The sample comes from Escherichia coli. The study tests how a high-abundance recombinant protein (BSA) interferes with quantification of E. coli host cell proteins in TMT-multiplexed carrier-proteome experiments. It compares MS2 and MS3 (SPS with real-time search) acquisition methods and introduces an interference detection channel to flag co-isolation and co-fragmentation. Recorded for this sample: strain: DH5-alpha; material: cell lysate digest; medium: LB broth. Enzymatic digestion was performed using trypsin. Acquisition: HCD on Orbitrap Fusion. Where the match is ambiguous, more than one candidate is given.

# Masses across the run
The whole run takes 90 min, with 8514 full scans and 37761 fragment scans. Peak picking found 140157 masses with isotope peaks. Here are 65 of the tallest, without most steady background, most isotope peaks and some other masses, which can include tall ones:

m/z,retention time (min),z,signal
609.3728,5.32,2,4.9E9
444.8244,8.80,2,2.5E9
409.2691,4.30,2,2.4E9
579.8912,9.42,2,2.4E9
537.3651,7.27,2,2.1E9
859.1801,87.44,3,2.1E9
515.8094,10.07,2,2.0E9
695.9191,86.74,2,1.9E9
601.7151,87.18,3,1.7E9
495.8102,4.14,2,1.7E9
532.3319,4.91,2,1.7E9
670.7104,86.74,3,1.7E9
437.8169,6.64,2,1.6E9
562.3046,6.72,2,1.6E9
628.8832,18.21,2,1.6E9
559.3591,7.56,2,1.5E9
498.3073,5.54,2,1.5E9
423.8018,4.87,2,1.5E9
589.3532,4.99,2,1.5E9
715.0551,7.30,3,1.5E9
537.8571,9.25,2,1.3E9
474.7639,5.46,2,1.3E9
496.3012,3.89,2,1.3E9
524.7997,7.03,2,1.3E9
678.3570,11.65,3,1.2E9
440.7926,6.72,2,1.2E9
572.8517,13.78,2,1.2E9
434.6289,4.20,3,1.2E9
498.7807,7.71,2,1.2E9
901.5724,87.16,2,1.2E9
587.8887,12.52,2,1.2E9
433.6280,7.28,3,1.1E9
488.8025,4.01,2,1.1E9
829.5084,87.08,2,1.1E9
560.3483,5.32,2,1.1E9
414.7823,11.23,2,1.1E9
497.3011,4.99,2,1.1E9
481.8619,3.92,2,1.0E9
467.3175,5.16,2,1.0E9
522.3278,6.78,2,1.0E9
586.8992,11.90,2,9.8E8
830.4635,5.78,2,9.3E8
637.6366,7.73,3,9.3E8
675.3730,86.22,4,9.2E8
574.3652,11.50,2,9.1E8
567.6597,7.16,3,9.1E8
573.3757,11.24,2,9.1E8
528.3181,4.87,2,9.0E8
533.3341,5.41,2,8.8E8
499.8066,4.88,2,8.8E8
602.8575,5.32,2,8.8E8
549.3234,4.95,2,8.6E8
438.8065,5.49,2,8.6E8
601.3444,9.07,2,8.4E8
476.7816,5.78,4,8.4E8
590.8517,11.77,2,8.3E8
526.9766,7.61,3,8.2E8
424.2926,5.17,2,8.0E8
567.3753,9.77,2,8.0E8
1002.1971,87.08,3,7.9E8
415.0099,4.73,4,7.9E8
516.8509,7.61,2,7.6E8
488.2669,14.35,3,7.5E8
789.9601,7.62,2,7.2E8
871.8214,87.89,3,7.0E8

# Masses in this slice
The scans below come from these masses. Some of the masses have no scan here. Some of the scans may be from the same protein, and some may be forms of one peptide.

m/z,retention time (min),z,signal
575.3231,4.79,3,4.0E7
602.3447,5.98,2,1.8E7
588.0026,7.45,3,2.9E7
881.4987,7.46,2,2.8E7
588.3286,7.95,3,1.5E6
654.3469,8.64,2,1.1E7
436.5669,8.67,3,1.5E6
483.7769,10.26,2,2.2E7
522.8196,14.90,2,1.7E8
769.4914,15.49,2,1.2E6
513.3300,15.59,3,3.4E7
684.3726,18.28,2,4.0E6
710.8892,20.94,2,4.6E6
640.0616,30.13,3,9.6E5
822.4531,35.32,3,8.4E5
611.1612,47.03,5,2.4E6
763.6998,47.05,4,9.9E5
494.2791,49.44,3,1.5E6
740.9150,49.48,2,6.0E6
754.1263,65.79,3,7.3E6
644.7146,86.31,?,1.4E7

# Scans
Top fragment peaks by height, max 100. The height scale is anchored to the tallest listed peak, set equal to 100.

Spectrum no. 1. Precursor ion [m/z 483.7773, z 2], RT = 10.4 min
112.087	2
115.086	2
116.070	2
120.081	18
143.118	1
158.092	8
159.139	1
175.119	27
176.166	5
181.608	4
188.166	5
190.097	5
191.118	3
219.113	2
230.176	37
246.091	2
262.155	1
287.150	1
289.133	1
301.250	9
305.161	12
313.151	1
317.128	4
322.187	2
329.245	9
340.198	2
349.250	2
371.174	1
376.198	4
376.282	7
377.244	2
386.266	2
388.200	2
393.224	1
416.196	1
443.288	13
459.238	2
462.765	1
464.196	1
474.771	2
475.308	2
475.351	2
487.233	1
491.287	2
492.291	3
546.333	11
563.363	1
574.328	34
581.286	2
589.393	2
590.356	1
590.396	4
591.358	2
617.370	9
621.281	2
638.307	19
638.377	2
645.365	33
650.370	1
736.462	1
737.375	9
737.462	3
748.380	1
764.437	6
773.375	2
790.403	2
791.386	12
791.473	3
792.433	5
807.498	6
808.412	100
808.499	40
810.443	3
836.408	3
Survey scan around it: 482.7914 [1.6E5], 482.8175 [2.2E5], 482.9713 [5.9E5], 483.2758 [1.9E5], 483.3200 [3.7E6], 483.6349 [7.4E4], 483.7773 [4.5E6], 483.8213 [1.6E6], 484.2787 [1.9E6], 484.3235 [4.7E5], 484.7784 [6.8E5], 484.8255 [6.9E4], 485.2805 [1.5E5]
Top candidate: [TMT6plex]-VGGMAFR [secure]
From: PTS system mannose-specific EIIAB component (manX, P69799)
Peak identities:
mz,ion
112.087,immonium R-NH3
120.081,immonium F
158.092,y1-NH3+
175.119,y1+
246.091,internal GGM
301.250,a1+
305.161,y2-NH3+
317.128,internal GGMA
322.187,y2+
329.245,b1+
376.198,y3-NH3+
386.266,b2+
393.224,y3+
443.288,b3+
474.771,prec-H2O++
546.333,a4+
574.328,b4+
581.286,y5+
617.370,a5+
621.281,y6-NH3+
638.307,y6+
645.365,b5+
764.437,a6+
792.433,b6+

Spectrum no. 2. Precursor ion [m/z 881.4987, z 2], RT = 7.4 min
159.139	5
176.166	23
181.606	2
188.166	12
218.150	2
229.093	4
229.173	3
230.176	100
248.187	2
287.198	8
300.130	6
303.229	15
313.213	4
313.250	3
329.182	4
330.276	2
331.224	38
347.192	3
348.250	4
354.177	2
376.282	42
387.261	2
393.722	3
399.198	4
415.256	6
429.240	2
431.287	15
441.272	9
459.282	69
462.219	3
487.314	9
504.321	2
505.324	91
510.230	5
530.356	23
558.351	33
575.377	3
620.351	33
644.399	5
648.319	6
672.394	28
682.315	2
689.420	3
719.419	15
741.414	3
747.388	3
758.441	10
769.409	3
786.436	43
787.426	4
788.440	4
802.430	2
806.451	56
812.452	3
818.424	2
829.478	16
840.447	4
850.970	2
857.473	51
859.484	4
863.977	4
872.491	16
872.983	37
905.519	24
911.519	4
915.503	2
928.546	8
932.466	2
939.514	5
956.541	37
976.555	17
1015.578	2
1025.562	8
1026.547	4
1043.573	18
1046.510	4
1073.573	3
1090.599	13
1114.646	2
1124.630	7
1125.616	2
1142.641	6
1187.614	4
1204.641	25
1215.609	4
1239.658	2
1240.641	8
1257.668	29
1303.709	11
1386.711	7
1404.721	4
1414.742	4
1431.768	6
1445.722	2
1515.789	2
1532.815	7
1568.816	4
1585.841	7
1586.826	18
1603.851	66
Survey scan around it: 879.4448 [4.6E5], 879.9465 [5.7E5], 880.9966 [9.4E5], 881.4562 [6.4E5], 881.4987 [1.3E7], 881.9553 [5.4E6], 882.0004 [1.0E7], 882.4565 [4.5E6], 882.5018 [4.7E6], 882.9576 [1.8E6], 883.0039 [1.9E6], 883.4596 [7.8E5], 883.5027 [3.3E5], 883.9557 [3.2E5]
Top candidate: [TMT6plex]-TQVNNAVSVDEK[TMT6plex] [secure]
From: PTS system mannose-specific EIIAB component (manX, P69799)
Peak identities:
mz,ion
229.093,internal NN
300.130,internal NNA
303.229,a1+
331.224,b1+
376.282,y1+
399.198,internal VNNA
431.287,a2+
441.272,b2-H2O+
459.282,b2+
487.314,y2-H2O+
505.324,y2+
530.356,a3+
558.351,b3+
620.351,y3+
644.399,a4+
672.394,b4+
719.419,y4+
758.441,a5+
769.409,b5-NH3+
786.436,b5+
788.440,y5-H2O+
806.451,y5+
829.478,a6+
840.447,b6-NH3+
857.473,b6+
872.491,prec-H2O++
872.983,prec-NH3++
905.519,y6+
928.546,a7+
939.514,b7-NH3+
956.541,b7+
976.555,y7+
1015.578,a8+
1025.562,b8-H2O+
1026.547,b8-NH3+
1043.573,b8+
1073.573,y8-NH3+
1090.599,y8+
1114.646,a9+
1124.630,b9-H2O+
1125.616,b9-NH3+
1142.641,b9+
1187.614,y9-NH3+
1204.641,y9+
1239.658,b10-H2O+
1240.641,b10-NH3+
1257.668,b10+
1303.709,y10+
1386.711,b11+
1414.742,y11-NH3+
1431.768,y11+

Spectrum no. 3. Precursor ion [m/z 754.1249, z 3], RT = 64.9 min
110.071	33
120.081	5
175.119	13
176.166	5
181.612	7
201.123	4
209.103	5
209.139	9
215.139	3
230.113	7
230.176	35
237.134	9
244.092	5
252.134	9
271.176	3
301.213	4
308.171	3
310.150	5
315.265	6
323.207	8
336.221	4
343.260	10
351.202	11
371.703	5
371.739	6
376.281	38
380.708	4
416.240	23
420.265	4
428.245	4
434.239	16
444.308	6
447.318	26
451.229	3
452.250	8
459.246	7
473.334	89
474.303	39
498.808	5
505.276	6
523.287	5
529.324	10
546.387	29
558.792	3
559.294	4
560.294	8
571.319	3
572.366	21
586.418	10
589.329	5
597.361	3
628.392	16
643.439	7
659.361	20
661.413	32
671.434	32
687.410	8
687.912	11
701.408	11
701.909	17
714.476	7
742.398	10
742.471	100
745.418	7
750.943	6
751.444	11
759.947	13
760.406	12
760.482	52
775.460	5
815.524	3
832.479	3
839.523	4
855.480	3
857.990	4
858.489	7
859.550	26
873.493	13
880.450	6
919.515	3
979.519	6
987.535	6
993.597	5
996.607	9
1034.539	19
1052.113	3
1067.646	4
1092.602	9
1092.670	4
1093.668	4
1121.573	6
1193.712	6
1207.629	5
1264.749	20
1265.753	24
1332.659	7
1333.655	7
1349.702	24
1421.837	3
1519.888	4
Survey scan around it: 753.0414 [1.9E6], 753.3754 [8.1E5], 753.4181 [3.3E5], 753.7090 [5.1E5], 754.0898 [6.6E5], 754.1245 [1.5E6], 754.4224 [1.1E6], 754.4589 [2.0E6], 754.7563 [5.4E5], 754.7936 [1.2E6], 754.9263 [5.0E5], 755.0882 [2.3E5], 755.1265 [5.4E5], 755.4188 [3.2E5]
Top candidate: [TMT6plex]-LTQVAPPGVTAHVVDVAK[TMT6plex] [secure]
From: PTS system mannose-specific EIIAB component (manX, P69799)
Peak identities:
mz,ion
110.071,immonium H
201.123,internal VT
209.103,internal AH
209.139,internal HV-CO
230.113,internal TQ
237.134,internal HV
252.134,internal PPG
308.171,internal AHV
310.150,internal TAH
315.265,a1+
343.260,b1+
351.202,internal PPGV
371.739,y5-H2O++
376.281,y1+
444.308,b2+
447.318,y2+
451.229,internal HVVD
452.250,internal PPGVT
498.808,y7++
523.287,internal PPGVTA
546.387,y3+
572.366,b3+
643.439,a4+
661.413,y4+
671.434,b4+
701.408,b12++
701.909,b12++ iso1
714.476,a5+
742.471,b5+
750.943,b13++
751.444,y13-NH3++
759.947,y13++
760.482,y5+
839.523,b6+
857.990,b15++
858.489,b15++ iso1
859.550,y6+
993.597,b8+
996.607,y7+
1067.646,y8+
1092.670,b9+
1093.668,b9+ iso1
1193.712,b10+
1264.749,b11+
1265.753,b11+ iso1
1421.837,y12+

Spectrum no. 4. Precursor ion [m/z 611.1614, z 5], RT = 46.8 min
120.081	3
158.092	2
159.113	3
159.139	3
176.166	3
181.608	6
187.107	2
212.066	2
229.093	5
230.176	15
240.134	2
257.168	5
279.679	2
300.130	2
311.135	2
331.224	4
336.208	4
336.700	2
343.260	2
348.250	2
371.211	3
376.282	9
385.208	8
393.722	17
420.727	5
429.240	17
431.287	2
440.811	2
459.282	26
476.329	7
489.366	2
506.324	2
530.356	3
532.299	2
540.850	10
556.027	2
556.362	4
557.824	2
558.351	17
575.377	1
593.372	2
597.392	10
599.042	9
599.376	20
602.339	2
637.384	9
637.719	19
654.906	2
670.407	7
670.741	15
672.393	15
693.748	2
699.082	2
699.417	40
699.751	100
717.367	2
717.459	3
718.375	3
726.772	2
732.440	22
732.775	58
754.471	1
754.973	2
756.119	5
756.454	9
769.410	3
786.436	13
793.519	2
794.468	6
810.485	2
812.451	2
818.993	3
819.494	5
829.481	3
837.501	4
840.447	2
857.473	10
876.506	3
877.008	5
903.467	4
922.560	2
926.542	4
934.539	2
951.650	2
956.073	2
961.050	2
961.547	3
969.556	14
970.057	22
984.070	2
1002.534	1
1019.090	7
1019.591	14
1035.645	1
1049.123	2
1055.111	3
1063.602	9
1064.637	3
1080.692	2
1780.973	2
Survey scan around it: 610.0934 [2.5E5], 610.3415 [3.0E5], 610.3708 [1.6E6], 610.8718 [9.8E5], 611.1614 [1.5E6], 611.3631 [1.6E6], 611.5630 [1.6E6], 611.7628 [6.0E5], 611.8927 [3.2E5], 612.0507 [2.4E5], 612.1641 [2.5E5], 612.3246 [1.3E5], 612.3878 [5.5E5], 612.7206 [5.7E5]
Compared with scan 2, this peptide measures about 1289.79 Da heavier. The peaks in common include scan 2's b1+, b2+, b3+, b4+, b5+, b6+ and y1+.
Top candidate: [TMT6plex]-TQVNNAVSVDEK[TMT6plex]DIEAFK[TMT6plex]K[TMT6plex] [secure]
From: PTS system mannose-specific EIIAB component (manX, P69799)
Peak identities:
mz,ion
120.081,immonium F
331.224,b1+
376.282,y1+
431.287,a2+
440.811,y3++
459.282,b2+
476.329,y4++
530.356,a3+
540.850,y5++
556.027,y8+++
556.362,y8+++ iso1
558.351,b3+
597.392,y6++
599.042,y9+++
599.376,y9+++ iso1
602.339,internal DEK[TMT6plex]
637.384,y10+++
637.719,y10+++ iso1
654.906,y7++
670.407,y11+++
670.741,y11+++ iso1
672.393,b4+
699.417,y12+++
699.751,y12+++ iso1
717.367,internal DEK[TMT6plex]D
732.440,y13+++
756.119,y14+++
756.454,y14+++ iso1
769.410,b5-NH3+
786.436,b5+
829.481,a6+
840.447,b6-NH3+
857.473,b6+
951.650,y4+
1080.692,y5+

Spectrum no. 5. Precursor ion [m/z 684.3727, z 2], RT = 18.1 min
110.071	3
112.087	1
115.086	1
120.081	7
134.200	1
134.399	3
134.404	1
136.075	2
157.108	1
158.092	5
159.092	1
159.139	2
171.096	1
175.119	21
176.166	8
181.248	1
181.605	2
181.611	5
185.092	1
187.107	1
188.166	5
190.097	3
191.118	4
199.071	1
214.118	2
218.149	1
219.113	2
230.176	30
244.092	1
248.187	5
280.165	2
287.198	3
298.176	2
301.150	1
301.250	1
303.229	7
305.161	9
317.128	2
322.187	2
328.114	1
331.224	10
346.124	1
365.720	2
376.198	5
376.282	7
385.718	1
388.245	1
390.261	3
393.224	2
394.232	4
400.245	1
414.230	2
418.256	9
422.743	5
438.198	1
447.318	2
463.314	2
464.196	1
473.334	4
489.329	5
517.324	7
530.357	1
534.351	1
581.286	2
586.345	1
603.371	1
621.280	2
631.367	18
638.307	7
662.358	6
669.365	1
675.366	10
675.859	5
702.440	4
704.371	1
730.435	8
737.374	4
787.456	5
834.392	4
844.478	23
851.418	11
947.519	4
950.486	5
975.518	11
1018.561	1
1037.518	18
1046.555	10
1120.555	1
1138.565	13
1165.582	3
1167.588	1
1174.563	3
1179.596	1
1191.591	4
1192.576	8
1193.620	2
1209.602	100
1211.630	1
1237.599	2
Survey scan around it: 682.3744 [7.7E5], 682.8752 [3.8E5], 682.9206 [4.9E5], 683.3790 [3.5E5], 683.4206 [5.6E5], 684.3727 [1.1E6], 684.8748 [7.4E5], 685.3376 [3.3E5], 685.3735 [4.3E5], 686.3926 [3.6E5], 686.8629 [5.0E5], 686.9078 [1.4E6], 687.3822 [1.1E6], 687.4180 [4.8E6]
Compared with scan 1, the neutral mass is about 401.19 Da heavier. Shared peaks include scan 1's y1+, y2+, y3+, y5+ and y6+. Moved by the same mass: scan 1's b1+ to 730.435 (b5+ here), b2+ to 787.456 (b6+ here), b3+ to 844.478 (b7+ here), b4+ to 975.518 (b8+ here), b5+ to 1046.555 (b9+ here).
Top candidate: [TMT6plex]-TSVNVGGMAFR [secure]
From: PTS system mannose-specific EIIAB component (manX, P69799)
Peak identities:
mz,ion
112.087,immonium R-NH3
120.081,immonium F
157.108,y1-H2O+
158.092,y1-NH3+
175.119,y1+
187.107,internal SV
191.118,internal AF-CO
214.118,internal VN
219.113,internal AF
301.150,internal SVN
303.229,a1+
305.161,y2-NH3+
317.128,internal GGMA
322.187,y2+
331.224,b1+
376.198,y3-NH3+
390.261,a2+
393.224,y3+
400.245,b2-H2O+
418.256,b2+
489.329,a3+
517.324,b3+
581.286,y5+
603.371,a4+
621.280,y6-NH3+
631.367,b4+
638.307,y6+
675.366,prec-H2O++
675.859,prec-NH3++
702.440,a5+
730.435,b5+
737.374,y7+
787.456,b6+
834.392,y8-NH3+
844.478,b7+
851.418,y8+
947.519,a8+
950.486,y9+
975.518,b8+
1018.561,a9+
1037.518,y10+
1046.555,b9+
1193.620,b10+

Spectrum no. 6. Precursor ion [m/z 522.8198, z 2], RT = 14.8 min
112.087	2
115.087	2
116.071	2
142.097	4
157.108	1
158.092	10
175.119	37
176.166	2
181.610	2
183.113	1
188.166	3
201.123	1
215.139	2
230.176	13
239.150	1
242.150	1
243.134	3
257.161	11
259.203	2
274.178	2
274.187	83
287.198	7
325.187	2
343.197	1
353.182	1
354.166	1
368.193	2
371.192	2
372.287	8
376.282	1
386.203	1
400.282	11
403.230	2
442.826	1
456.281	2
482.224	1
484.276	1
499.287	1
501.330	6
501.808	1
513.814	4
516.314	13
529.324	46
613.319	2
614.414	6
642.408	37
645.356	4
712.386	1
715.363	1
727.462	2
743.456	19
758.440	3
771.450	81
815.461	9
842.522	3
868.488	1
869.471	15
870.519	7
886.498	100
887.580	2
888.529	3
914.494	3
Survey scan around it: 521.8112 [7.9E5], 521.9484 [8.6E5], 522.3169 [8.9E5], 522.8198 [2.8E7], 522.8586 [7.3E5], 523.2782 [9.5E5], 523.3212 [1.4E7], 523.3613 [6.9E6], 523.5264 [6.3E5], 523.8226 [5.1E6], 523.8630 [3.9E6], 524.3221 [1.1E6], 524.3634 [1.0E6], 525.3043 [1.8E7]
Top candidate: [TMT6plex]-GIELEVR [secure]
From: PTS system mannose-specific EIIAB component (manX, P69799)
Peak identities:
mz,ion
112.087,immonium R-NH3
157.108,y1-H2O+
158.092,y1-NH3+
175.119,y1+
215.139,internal IE-CO
243.134,internal IE
257.161,y2-NH3+
274.187,y2+
386.203,y3-NH3+
403.230,y3+
499.287,y4-NH3+
513.814,prec-H2O++
516.314,y4+
642.408,b4+
645.356,y5+
758.440,y6+
771.450,b5+
842.522,a6+
870.519,b6+

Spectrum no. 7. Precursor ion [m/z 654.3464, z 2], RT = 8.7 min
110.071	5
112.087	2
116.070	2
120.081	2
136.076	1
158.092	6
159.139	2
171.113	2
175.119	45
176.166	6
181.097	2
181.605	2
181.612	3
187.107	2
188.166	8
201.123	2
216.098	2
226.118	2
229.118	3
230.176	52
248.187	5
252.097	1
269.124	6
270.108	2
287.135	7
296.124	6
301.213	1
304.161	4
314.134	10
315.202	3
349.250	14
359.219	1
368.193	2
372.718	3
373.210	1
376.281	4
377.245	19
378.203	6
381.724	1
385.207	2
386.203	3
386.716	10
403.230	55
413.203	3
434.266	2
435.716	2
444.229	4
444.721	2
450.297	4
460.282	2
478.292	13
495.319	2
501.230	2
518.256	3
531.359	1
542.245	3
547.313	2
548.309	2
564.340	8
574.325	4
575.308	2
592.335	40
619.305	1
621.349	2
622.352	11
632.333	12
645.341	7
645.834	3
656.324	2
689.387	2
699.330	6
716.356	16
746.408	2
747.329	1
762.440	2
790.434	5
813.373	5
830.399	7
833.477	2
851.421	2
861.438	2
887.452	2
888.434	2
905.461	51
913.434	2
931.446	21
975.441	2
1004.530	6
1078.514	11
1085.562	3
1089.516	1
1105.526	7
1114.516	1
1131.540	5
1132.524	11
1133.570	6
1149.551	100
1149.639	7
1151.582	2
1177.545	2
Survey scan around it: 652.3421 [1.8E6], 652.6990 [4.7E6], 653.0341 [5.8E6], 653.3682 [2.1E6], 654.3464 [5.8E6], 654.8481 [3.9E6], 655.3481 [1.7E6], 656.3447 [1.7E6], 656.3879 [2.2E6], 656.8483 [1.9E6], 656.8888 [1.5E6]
Top candidate: [TMT6plex]-FTNPTDVER [secure]
From: PTS system mannose-specific EIIAB component (manX, P69799)
Peak identities:
mz,ion
112.087,immonium R-NH3
120.081,immonium F
158.092,y1-NH3+
175.119,y1+
201.123,internal VE-CO
216.098,internal TN
229.118,internal VE
287.135,y2-NH3+
296.124,internal PTD-H2O
304.161,y2+
314.134,internal PTD
349.250,a1+
377.245,b1+
386.203,y3-NH3+
403.230,y3+
413.203,internal PTDV
450.297,a2+
460.282,b2-H2O+
478.292,b2+
501.230,y4-NH3+
518.256,y4+
542.245,internal PTDVE
564.340,a3+
574.325,b3-H2O+
575.308,b3-NH3+
592.335,b3+
619.305,y5+
645.341,prec-H2O++
645.834,prec-NH3++
689.387,b4+
699.330,y6-NH3+
716.356,y6+
762.440,a5+
790.434,b5+
813.373,y7-NH3+
830.399,y7+
887.452,b6-H2O+
888.434,b6-NH3+
905.461,b6+
913.434,y8-H2O+
931.446,y8+
1004.530,b7+
1133.570,b8+

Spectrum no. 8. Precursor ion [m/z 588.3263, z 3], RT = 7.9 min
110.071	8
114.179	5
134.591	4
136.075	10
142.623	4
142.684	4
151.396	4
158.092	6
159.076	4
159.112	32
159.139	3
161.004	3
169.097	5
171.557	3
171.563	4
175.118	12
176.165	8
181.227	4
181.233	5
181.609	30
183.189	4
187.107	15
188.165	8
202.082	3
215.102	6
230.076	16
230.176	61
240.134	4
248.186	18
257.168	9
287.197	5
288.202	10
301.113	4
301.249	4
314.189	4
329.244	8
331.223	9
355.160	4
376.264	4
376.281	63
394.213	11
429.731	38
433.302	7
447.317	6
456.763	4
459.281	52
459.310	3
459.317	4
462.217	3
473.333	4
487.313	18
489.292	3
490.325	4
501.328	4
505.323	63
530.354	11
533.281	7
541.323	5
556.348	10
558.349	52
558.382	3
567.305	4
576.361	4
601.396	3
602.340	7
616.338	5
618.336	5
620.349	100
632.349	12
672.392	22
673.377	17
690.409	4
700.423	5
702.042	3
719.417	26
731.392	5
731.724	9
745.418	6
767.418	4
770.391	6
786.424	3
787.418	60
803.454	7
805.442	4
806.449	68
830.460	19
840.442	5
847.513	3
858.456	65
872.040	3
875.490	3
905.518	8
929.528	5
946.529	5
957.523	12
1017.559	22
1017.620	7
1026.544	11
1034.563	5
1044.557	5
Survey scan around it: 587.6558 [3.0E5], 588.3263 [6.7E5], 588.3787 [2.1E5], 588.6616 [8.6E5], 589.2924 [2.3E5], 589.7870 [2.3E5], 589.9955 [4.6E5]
Against scan 2, the neutral mass is about 0.97 Da heavier. The peaks in common include that scan's b3+, b4+, y1+, y2+, y3+, y4+, y5+ and y6+. Moved by the same mass: scan 2's b5+ to 787.418, b6+ to 858.456, b7+ to 957.523, b8+ to 1044.557.
Top candidate: [TMT6plex]-TQVNN[Deamidated]AVSVDEK[TMT6plex] [uncertain] or [TMT6plex]-TQVN[Deamidated]NAVSVDEK[TMT6plex] [uncertain]
Localization is not certain.
From: PTS system mannose-specific EIIAB component (manX, P69799)
Peak identities (top candidate):
mz,ion
159.112,internal VS-CO
169.097,internal VS-H2O
187.107,internal VS
202.082,internal NN[Deamidated]-CO
215.102,internal VD
230.076,internal NN[Deamidated]
331.223,b1+
376.281,y1+
459.281,b2+
487.313,y2-H2O+
505.323,y2+
530.354,a3+
541.323,b3-NH3+
558.349,b3+
602.340,y3-H2O+
620.349,y3+
672.392,b4+
719.417,y4+
770.391,b5-NH3+
787.418,b5+
806.449,y5+
830.460,a6+
840.442,b6-H2O+
858.456,b6+
905.518,y6+
929.528,a7+
957.523,b7+
1026.544,b8-H2O+
1044.557,b8+

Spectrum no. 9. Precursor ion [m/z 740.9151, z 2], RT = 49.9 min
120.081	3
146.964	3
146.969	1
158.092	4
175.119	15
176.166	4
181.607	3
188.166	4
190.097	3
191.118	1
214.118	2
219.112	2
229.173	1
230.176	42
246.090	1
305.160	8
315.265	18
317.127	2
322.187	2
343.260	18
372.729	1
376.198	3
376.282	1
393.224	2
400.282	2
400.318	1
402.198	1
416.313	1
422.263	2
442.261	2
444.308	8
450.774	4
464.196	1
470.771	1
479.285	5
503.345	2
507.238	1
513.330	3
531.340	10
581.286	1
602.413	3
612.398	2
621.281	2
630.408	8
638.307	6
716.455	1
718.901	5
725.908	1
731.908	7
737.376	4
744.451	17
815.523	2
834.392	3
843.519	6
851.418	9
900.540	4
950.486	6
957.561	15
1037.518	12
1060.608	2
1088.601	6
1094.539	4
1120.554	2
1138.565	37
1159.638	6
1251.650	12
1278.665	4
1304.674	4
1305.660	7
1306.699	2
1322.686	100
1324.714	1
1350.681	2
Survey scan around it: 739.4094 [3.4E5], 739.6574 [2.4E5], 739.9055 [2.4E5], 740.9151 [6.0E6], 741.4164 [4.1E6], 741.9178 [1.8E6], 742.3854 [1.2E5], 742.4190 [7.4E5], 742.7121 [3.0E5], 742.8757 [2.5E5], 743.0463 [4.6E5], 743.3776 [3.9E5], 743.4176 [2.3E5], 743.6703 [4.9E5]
Against scan 5, this peptide measures about 113.08 Da heavier. The peaks in common include scan 5's y2+, y3+, y5+, y6+, y7+, y8+, y9+ and y10+. Shifted by that mass: that scan's b1+ to 444.308 (b2+ here), b2+ to 531.340 (b3+ here), b3+ to 630.408 (b4+ here), b4+ to 744.451 (b5+ here), b5+ to 843.519 (b6+ here).
Top candidate: [TMT6plex]-ITSVNVGGMAFR [secure]
From: PTS system mannose-specific EIIAB component (manX, P69799)
Peak identities:
mz,ion
120.081,immonium F
158.092,y1-NH3+
175.119,y1+
191.118,internal AF-CO
214.118,internal VN
219.112,internal AF
246.090,internal GGM
305.160,y2-NH3+
317.127,internal GGMA
322.187,y2+
376.198,y3-NH3+
393.224,y3+
402.198,internal TSVN
416.313,a2+
444.308,b2+
503.345,a3+
507.238,y4-NH3+
513.330,b3-H2O+
531.340,b3+
581.286,y5+
612.398,b4-H2O+
621.281,y6-NH3+
630.408,b4+
638.307,y6+
716.455,a5+
731.908,prec-H2O++
737.376,y7+
744.451,b5+
815.523,a6+
834.392,y8-NH3+
843.519,b6+
851.418,y8+
900.540,b7+
950.486,y9+
957.561,b8+
1037.518,y10+
1060.608,a9+
1088.601,b9+
1120.554,y11-H2O+
1138.565,y11+
1159.638,b10+
1306.699,b11+

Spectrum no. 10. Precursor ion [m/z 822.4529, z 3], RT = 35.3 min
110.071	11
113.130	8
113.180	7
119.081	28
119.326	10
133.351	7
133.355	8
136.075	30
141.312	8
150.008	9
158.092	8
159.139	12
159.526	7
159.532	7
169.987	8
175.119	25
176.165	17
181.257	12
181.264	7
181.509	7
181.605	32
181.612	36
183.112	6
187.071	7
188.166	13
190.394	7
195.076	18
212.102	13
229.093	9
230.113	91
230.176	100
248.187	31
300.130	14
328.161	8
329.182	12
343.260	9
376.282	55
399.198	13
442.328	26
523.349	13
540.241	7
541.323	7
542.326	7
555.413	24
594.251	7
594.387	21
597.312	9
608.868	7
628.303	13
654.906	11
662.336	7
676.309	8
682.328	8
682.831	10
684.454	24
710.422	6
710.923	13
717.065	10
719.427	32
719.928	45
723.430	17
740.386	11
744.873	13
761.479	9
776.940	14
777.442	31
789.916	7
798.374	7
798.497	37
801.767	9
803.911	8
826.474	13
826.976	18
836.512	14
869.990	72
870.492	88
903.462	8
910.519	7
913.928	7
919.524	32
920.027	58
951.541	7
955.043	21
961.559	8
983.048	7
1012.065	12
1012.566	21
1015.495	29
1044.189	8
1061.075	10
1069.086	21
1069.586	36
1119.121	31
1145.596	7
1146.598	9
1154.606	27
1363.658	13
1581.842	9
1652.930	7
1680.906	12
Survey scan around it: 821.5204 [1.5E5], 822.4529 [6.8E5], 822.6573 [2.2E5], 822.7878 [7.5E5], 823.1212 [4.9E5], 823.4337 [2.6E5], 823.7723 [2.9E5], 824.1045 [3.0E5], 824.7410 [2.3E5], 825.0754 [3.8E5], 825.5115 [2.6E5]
Top candidate: TQVNNAVSVDEK[TMT6plex]DIEAFK[TMT6plex] [secure]
From: PTS system mannose-specific EIIAB component (manX, P69799)
Peak identities:
mz,ion
212.102,b2-H2O+
230.113,b2+
300.130,internal NNA
328.161,internal VNN
329.182,b3+
376.282,y1+
399.198,internal VNNA
523.349,y2+
540.241,b5-NH3+
594.387,y3+
628.303,b6+
654.906,y7++
710.422,y8-H2O++
719.427,y8++
719.928,y8++ iso1
723.430,y4+
776.940,y9++
826.474,y10++
826.976,y10++ iso1
836.512,y5+
869.990,y11++
870.492,y11++ iso1
910.519,y12-H2O++
919.524,y12++
920.027,y12++ iso1
951.541,y6+
955.043,y13++
1012.065,y14++
1012.566,y14++ iso1
1069.086,y15++
1069.586,y15++ iso1

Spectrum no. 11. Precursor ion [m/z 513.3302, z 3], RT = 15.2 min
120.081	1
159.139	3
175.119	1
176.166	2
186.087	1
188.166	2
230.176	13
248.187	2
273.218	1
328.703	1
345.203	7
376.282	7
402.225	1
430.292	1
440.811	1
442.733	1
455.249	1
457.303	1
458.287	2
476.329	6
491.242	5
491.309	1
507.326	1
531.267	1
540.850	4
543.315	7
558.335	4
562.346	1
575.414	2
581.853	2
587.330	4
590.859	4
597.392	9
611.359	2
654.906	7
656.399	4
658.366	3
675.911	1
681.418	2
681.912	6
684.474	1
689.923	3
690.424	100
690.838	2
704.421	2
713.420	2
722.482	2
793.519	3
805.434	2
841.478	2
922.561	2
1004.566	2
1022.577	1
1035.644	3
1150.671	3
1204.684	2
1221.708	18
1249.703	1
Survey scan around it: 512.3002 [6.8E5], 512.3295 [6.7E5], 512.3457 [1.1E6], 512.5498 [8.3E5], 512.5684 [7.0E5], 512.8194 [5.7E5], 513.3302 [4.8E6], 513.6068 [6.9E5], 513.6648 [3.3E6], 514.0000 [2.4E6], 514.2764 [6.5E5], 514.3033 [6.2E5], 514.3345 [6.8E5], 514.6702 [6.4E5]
Compared with scan 4, the neutral mass is about 1513.80 Da lighter. Shared peaks include scan 4's y1+, y3++, y4++, y5++ and y6++.
Top candidate: [TMT6plex]-DIEAFK[TMT6plex]K[TMT6plex] [secure]
From: PTS system mannose-specific EIIAB component (manX, P69799)
Peak identities:
mz,ion
120.081,immonium F
345.203,b1+
376.282,y1+
430.292,a2+
440.811,y3++
458.287,b2+
476.329,y4++
507.326,prec-H2O+++
540.850,y5++
581.853,b6++
587.330,b3+
597.392,y6++
658.366,b4+
805.434,b5+

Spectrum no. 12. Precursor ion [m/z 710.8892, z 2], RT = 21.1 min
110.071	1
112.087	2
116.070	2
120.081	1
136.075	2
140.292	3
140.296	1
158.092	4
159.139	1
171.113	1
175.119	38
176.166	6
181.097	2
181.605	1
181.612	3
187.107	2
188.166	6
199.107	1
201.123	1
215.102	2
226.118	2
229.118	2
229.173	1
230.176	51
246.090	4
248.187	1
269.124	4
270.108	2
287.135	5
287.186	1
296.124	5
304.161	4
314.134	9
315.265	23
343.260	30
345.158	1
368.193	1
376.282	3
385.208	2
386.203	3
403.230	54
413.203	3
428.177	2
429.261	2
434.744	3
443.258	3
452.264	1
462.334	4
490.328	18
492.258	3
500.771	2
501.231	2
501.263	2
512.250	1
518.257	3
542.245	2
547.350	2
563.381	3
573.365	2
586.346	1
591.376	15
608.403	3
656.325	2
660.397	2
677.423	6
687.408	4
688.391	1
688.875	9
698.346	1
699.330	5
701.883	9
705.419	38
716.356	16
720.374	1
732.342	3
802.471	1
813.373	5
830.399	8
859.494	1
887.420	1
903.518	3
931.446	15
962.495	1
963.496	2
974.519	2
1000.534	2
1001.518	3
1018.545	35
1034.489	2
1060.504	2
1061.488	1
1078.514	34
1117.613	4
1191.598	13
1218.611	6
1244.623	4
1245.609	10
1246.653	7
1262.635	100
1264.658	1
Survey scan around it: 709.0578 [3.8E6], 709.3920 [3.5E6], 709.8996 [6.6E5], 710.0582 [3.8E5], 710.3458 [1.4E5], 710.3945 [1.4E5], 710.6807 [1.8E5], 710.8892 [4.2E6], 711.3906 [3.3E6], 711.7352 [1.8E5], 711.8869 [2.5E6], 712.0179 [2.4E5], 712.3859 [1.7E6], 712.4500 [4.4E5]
Relative to scan 7, this peptide measures about 113.09 Da heavier. Shared peaks include that scan's y1+, y2+, y3+, y4+, y6+, y7+ and y8+. Moved by the same mass: that scan's b1+ to 490.328 (b2+ here), b2+ to 591.376 (b3+ here), b3+ to 705.419 (b4+ here), b4+ to 802.471 (b5+ here), b5+ to 903.518 (b6+ here).
Top candidate: [TMT6plex]-LFTNPTDVER [secure]
From: PTS system mannose-specific EIIAB component (manX, P69799)
Peak identities:
mz,ion
112.087,immonium R-NH3
120.081,immonium F
158.092,y1-NH3+
171.113,internal PT-CO
175.119,y1+
181.097,internal PT-H2O
187.107,internal DV-CO
199.107,internal PT
201.123,internal VE-CO
215.102,internal DV
229.118,internal VE
287.135,y2-NH3+
296.124,internal PTD-H2O
304.161,y2+
314.134,internal PTD
315.265,a1+
343.260,b1+
386.203,y3-NH3+
403.230,y3+
413.203,internal PTDV
428.177,internal NPTD
462.334,a2+
490.328,b2+
501.231,y4-NH3+
518.257,y4+
542.245,internal PTDVE
563.381,a3+
573.365,b3-H2O+
591.376,b3+
677.423,a4+
687.408,b4-H2O+
688.391,b4-NH3+
698.346,y6-H2O+
699.330,y6-NH3+
701.883,prec-H2O++
705.419,b4+
716.356,y6+
802.471,b5+
813.373,y7-NH3+
830.399,y7+
903.518,b6+
931.446,y8+
1000.534,b7-H2O+
1001.518,b7-NH3+
1018.545,b7+
1060.504,y9-H2O+
1061.488,y9-NH3+
1078.514,y9+
1117.613,b8+
1246.653,b9+

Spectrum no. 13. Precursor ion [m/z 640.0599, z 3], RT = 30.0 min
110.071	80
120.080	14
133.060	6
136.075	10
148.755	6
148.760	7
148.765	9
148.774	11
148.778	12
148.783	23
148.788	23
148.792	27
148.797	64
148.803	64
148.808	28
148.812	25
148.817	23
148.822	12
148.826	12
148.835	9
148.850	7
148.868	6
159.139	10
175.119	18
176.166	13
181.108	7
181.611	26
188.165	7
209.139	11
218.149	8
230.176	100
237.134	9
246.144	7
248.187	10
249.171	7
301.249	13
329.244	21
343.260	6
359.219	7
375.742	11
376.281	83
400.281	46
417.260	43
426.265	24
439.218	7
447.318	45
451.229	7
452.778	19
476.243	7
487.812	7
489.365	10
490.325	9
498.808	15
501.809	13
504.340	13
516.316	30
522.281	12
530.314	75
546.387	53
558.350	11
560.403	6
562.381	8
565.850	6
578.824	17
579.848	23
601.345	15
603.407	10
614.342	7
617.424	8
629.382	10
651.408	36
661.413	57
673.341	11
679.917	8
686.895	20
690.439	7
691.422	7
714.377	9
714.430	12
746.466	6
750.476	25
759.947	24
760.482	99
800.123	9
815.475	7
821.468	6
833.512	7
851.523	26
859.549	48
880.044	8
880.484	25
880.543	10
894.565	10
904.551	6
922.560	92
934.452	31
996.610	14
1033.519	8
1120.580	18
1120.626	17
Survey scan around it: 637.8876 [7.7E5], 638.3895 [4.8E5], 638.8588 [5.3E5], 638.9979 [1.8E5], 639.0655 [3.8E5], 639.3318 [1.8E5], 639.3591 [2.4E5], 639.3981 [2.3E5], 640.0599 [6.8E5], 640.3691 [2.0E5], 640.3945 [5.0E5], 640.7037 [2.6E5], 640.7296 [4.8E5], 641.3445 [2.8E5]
Against scan 3, the neutral mass is about 342.20 Da lighter. Recurring here: that scan's y2+, y3+, y4+, y5+, y6+, y7+, y7++ and y13++. Moved by the same mass: scan 3's b4+ to 329.244 (b1+ here), b5+ to 400.281 (b2+ here), b8+ to 651.408 (b5+ here), b9+ to 750.476 (b6+ here), b10+ to 851.523 (b7+ here).
Top candidate: [TMT6plex]-VAPPGVTAHVVDVAK[TMT6plex] [secure]
From: PTS system mannose-specific EIIAB component (manX, P69799)
Peak identities:
mz,ion
110.071,immonium H
209.139,internal HV-CO
237.134,internal HV
301.249,a1+
329.244,b1+
376.281,y1+
400.281,b2+
447.318,y2+
451.229,internal HVVD
498.808,y7++
530.314,b9++
546.387,y3+
579.848,b10++
629.382,b11++
651.408,b5+
661.413,y4+
686.895,b12++
750.476,b6+
759.947,y13++
760.482,y5+
833.512,b7-H2O+
851.523,b7+
859.549,y6+
894.565,a8+
904.551,b8-H2O+
922.560,b8+
996.610,y7+

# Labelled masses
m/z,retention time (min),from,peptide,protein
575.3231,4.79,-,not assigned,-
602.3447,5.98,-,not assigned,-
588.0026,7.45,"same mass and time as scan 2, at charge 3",[TMT6plex]-TQVNNAVSVDEK[TMT6plex],manX
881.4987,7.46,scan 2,[TMT6plex]-TQVNNAVSVDEK[TMT6plex],manX
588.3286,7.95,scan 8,[TMT6plex]-TQVNN[Deamidated]AVSVDEK[TMT6plex] (site uncertain),manX
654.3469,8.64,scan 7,[TMT6plex]-FTNPTDVER,manX
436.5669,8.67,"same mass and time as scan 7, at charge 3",[TMT6plex]-FTNPTDVER,manX
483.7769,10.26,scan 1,[TMT6plex]-VGGMAFR,manX
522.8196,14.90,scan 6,[TMT6plex]-GIELEVR,manX
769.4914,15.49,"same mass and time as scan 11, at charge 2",[TMT6plex]-DIEAFK[TMT6plex]K[TMT6plex],manX
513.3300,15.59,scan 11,[TMT6plex]-DIEAFK[TMT6plex]K[TMT6plex],manX
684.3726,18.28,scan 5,[TMT6plex]-TSVNVGGMAFR,manX
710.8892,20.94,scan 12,[TMT6plex]-LFTNPTDVER,manX
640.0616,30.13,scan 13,[TMT6plex]-VAPPGVTAHVVDVAK[TMT6plex],manX
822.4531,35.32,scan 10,TQVNNAVSVDEK[TMT6plex]DIEAFK[TMT6plex],manX
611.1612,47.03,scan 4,[TMT6plex]-TQVNNAVSVDEK[TMT6plex]DIEAFK[TMT6plex]K[TMT6plex],manX
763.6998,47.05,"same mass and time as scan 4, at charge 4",[TMT6plex]-TQVNNAVSVDEK[TMT6plex]DIEAFK[TMT6plex]K[TMT6plex],manX
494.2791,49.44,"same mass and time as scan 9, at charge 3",[TMT6plex]-ITSVNVGGMAFR,manX
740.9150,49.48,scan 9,[TMT6plex]-ITSVNVGGMAFR,manX
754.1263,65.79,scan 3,[TMT6plex]-LTQVAPPGVTAHVVDVAK[TMT6plex],manX
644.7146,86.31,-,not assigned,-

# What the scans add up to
- Scans 1, 2, 3, 4, 5, 6, 7, 8, 9, 10, 11, 12 and 13: 12 peptides of PTS system mannose-specific EIIAB component (manX, P69799). These scans cover residues 208-225, 243-252, 260-271, 275-293 and 298-304 of its 323 residues.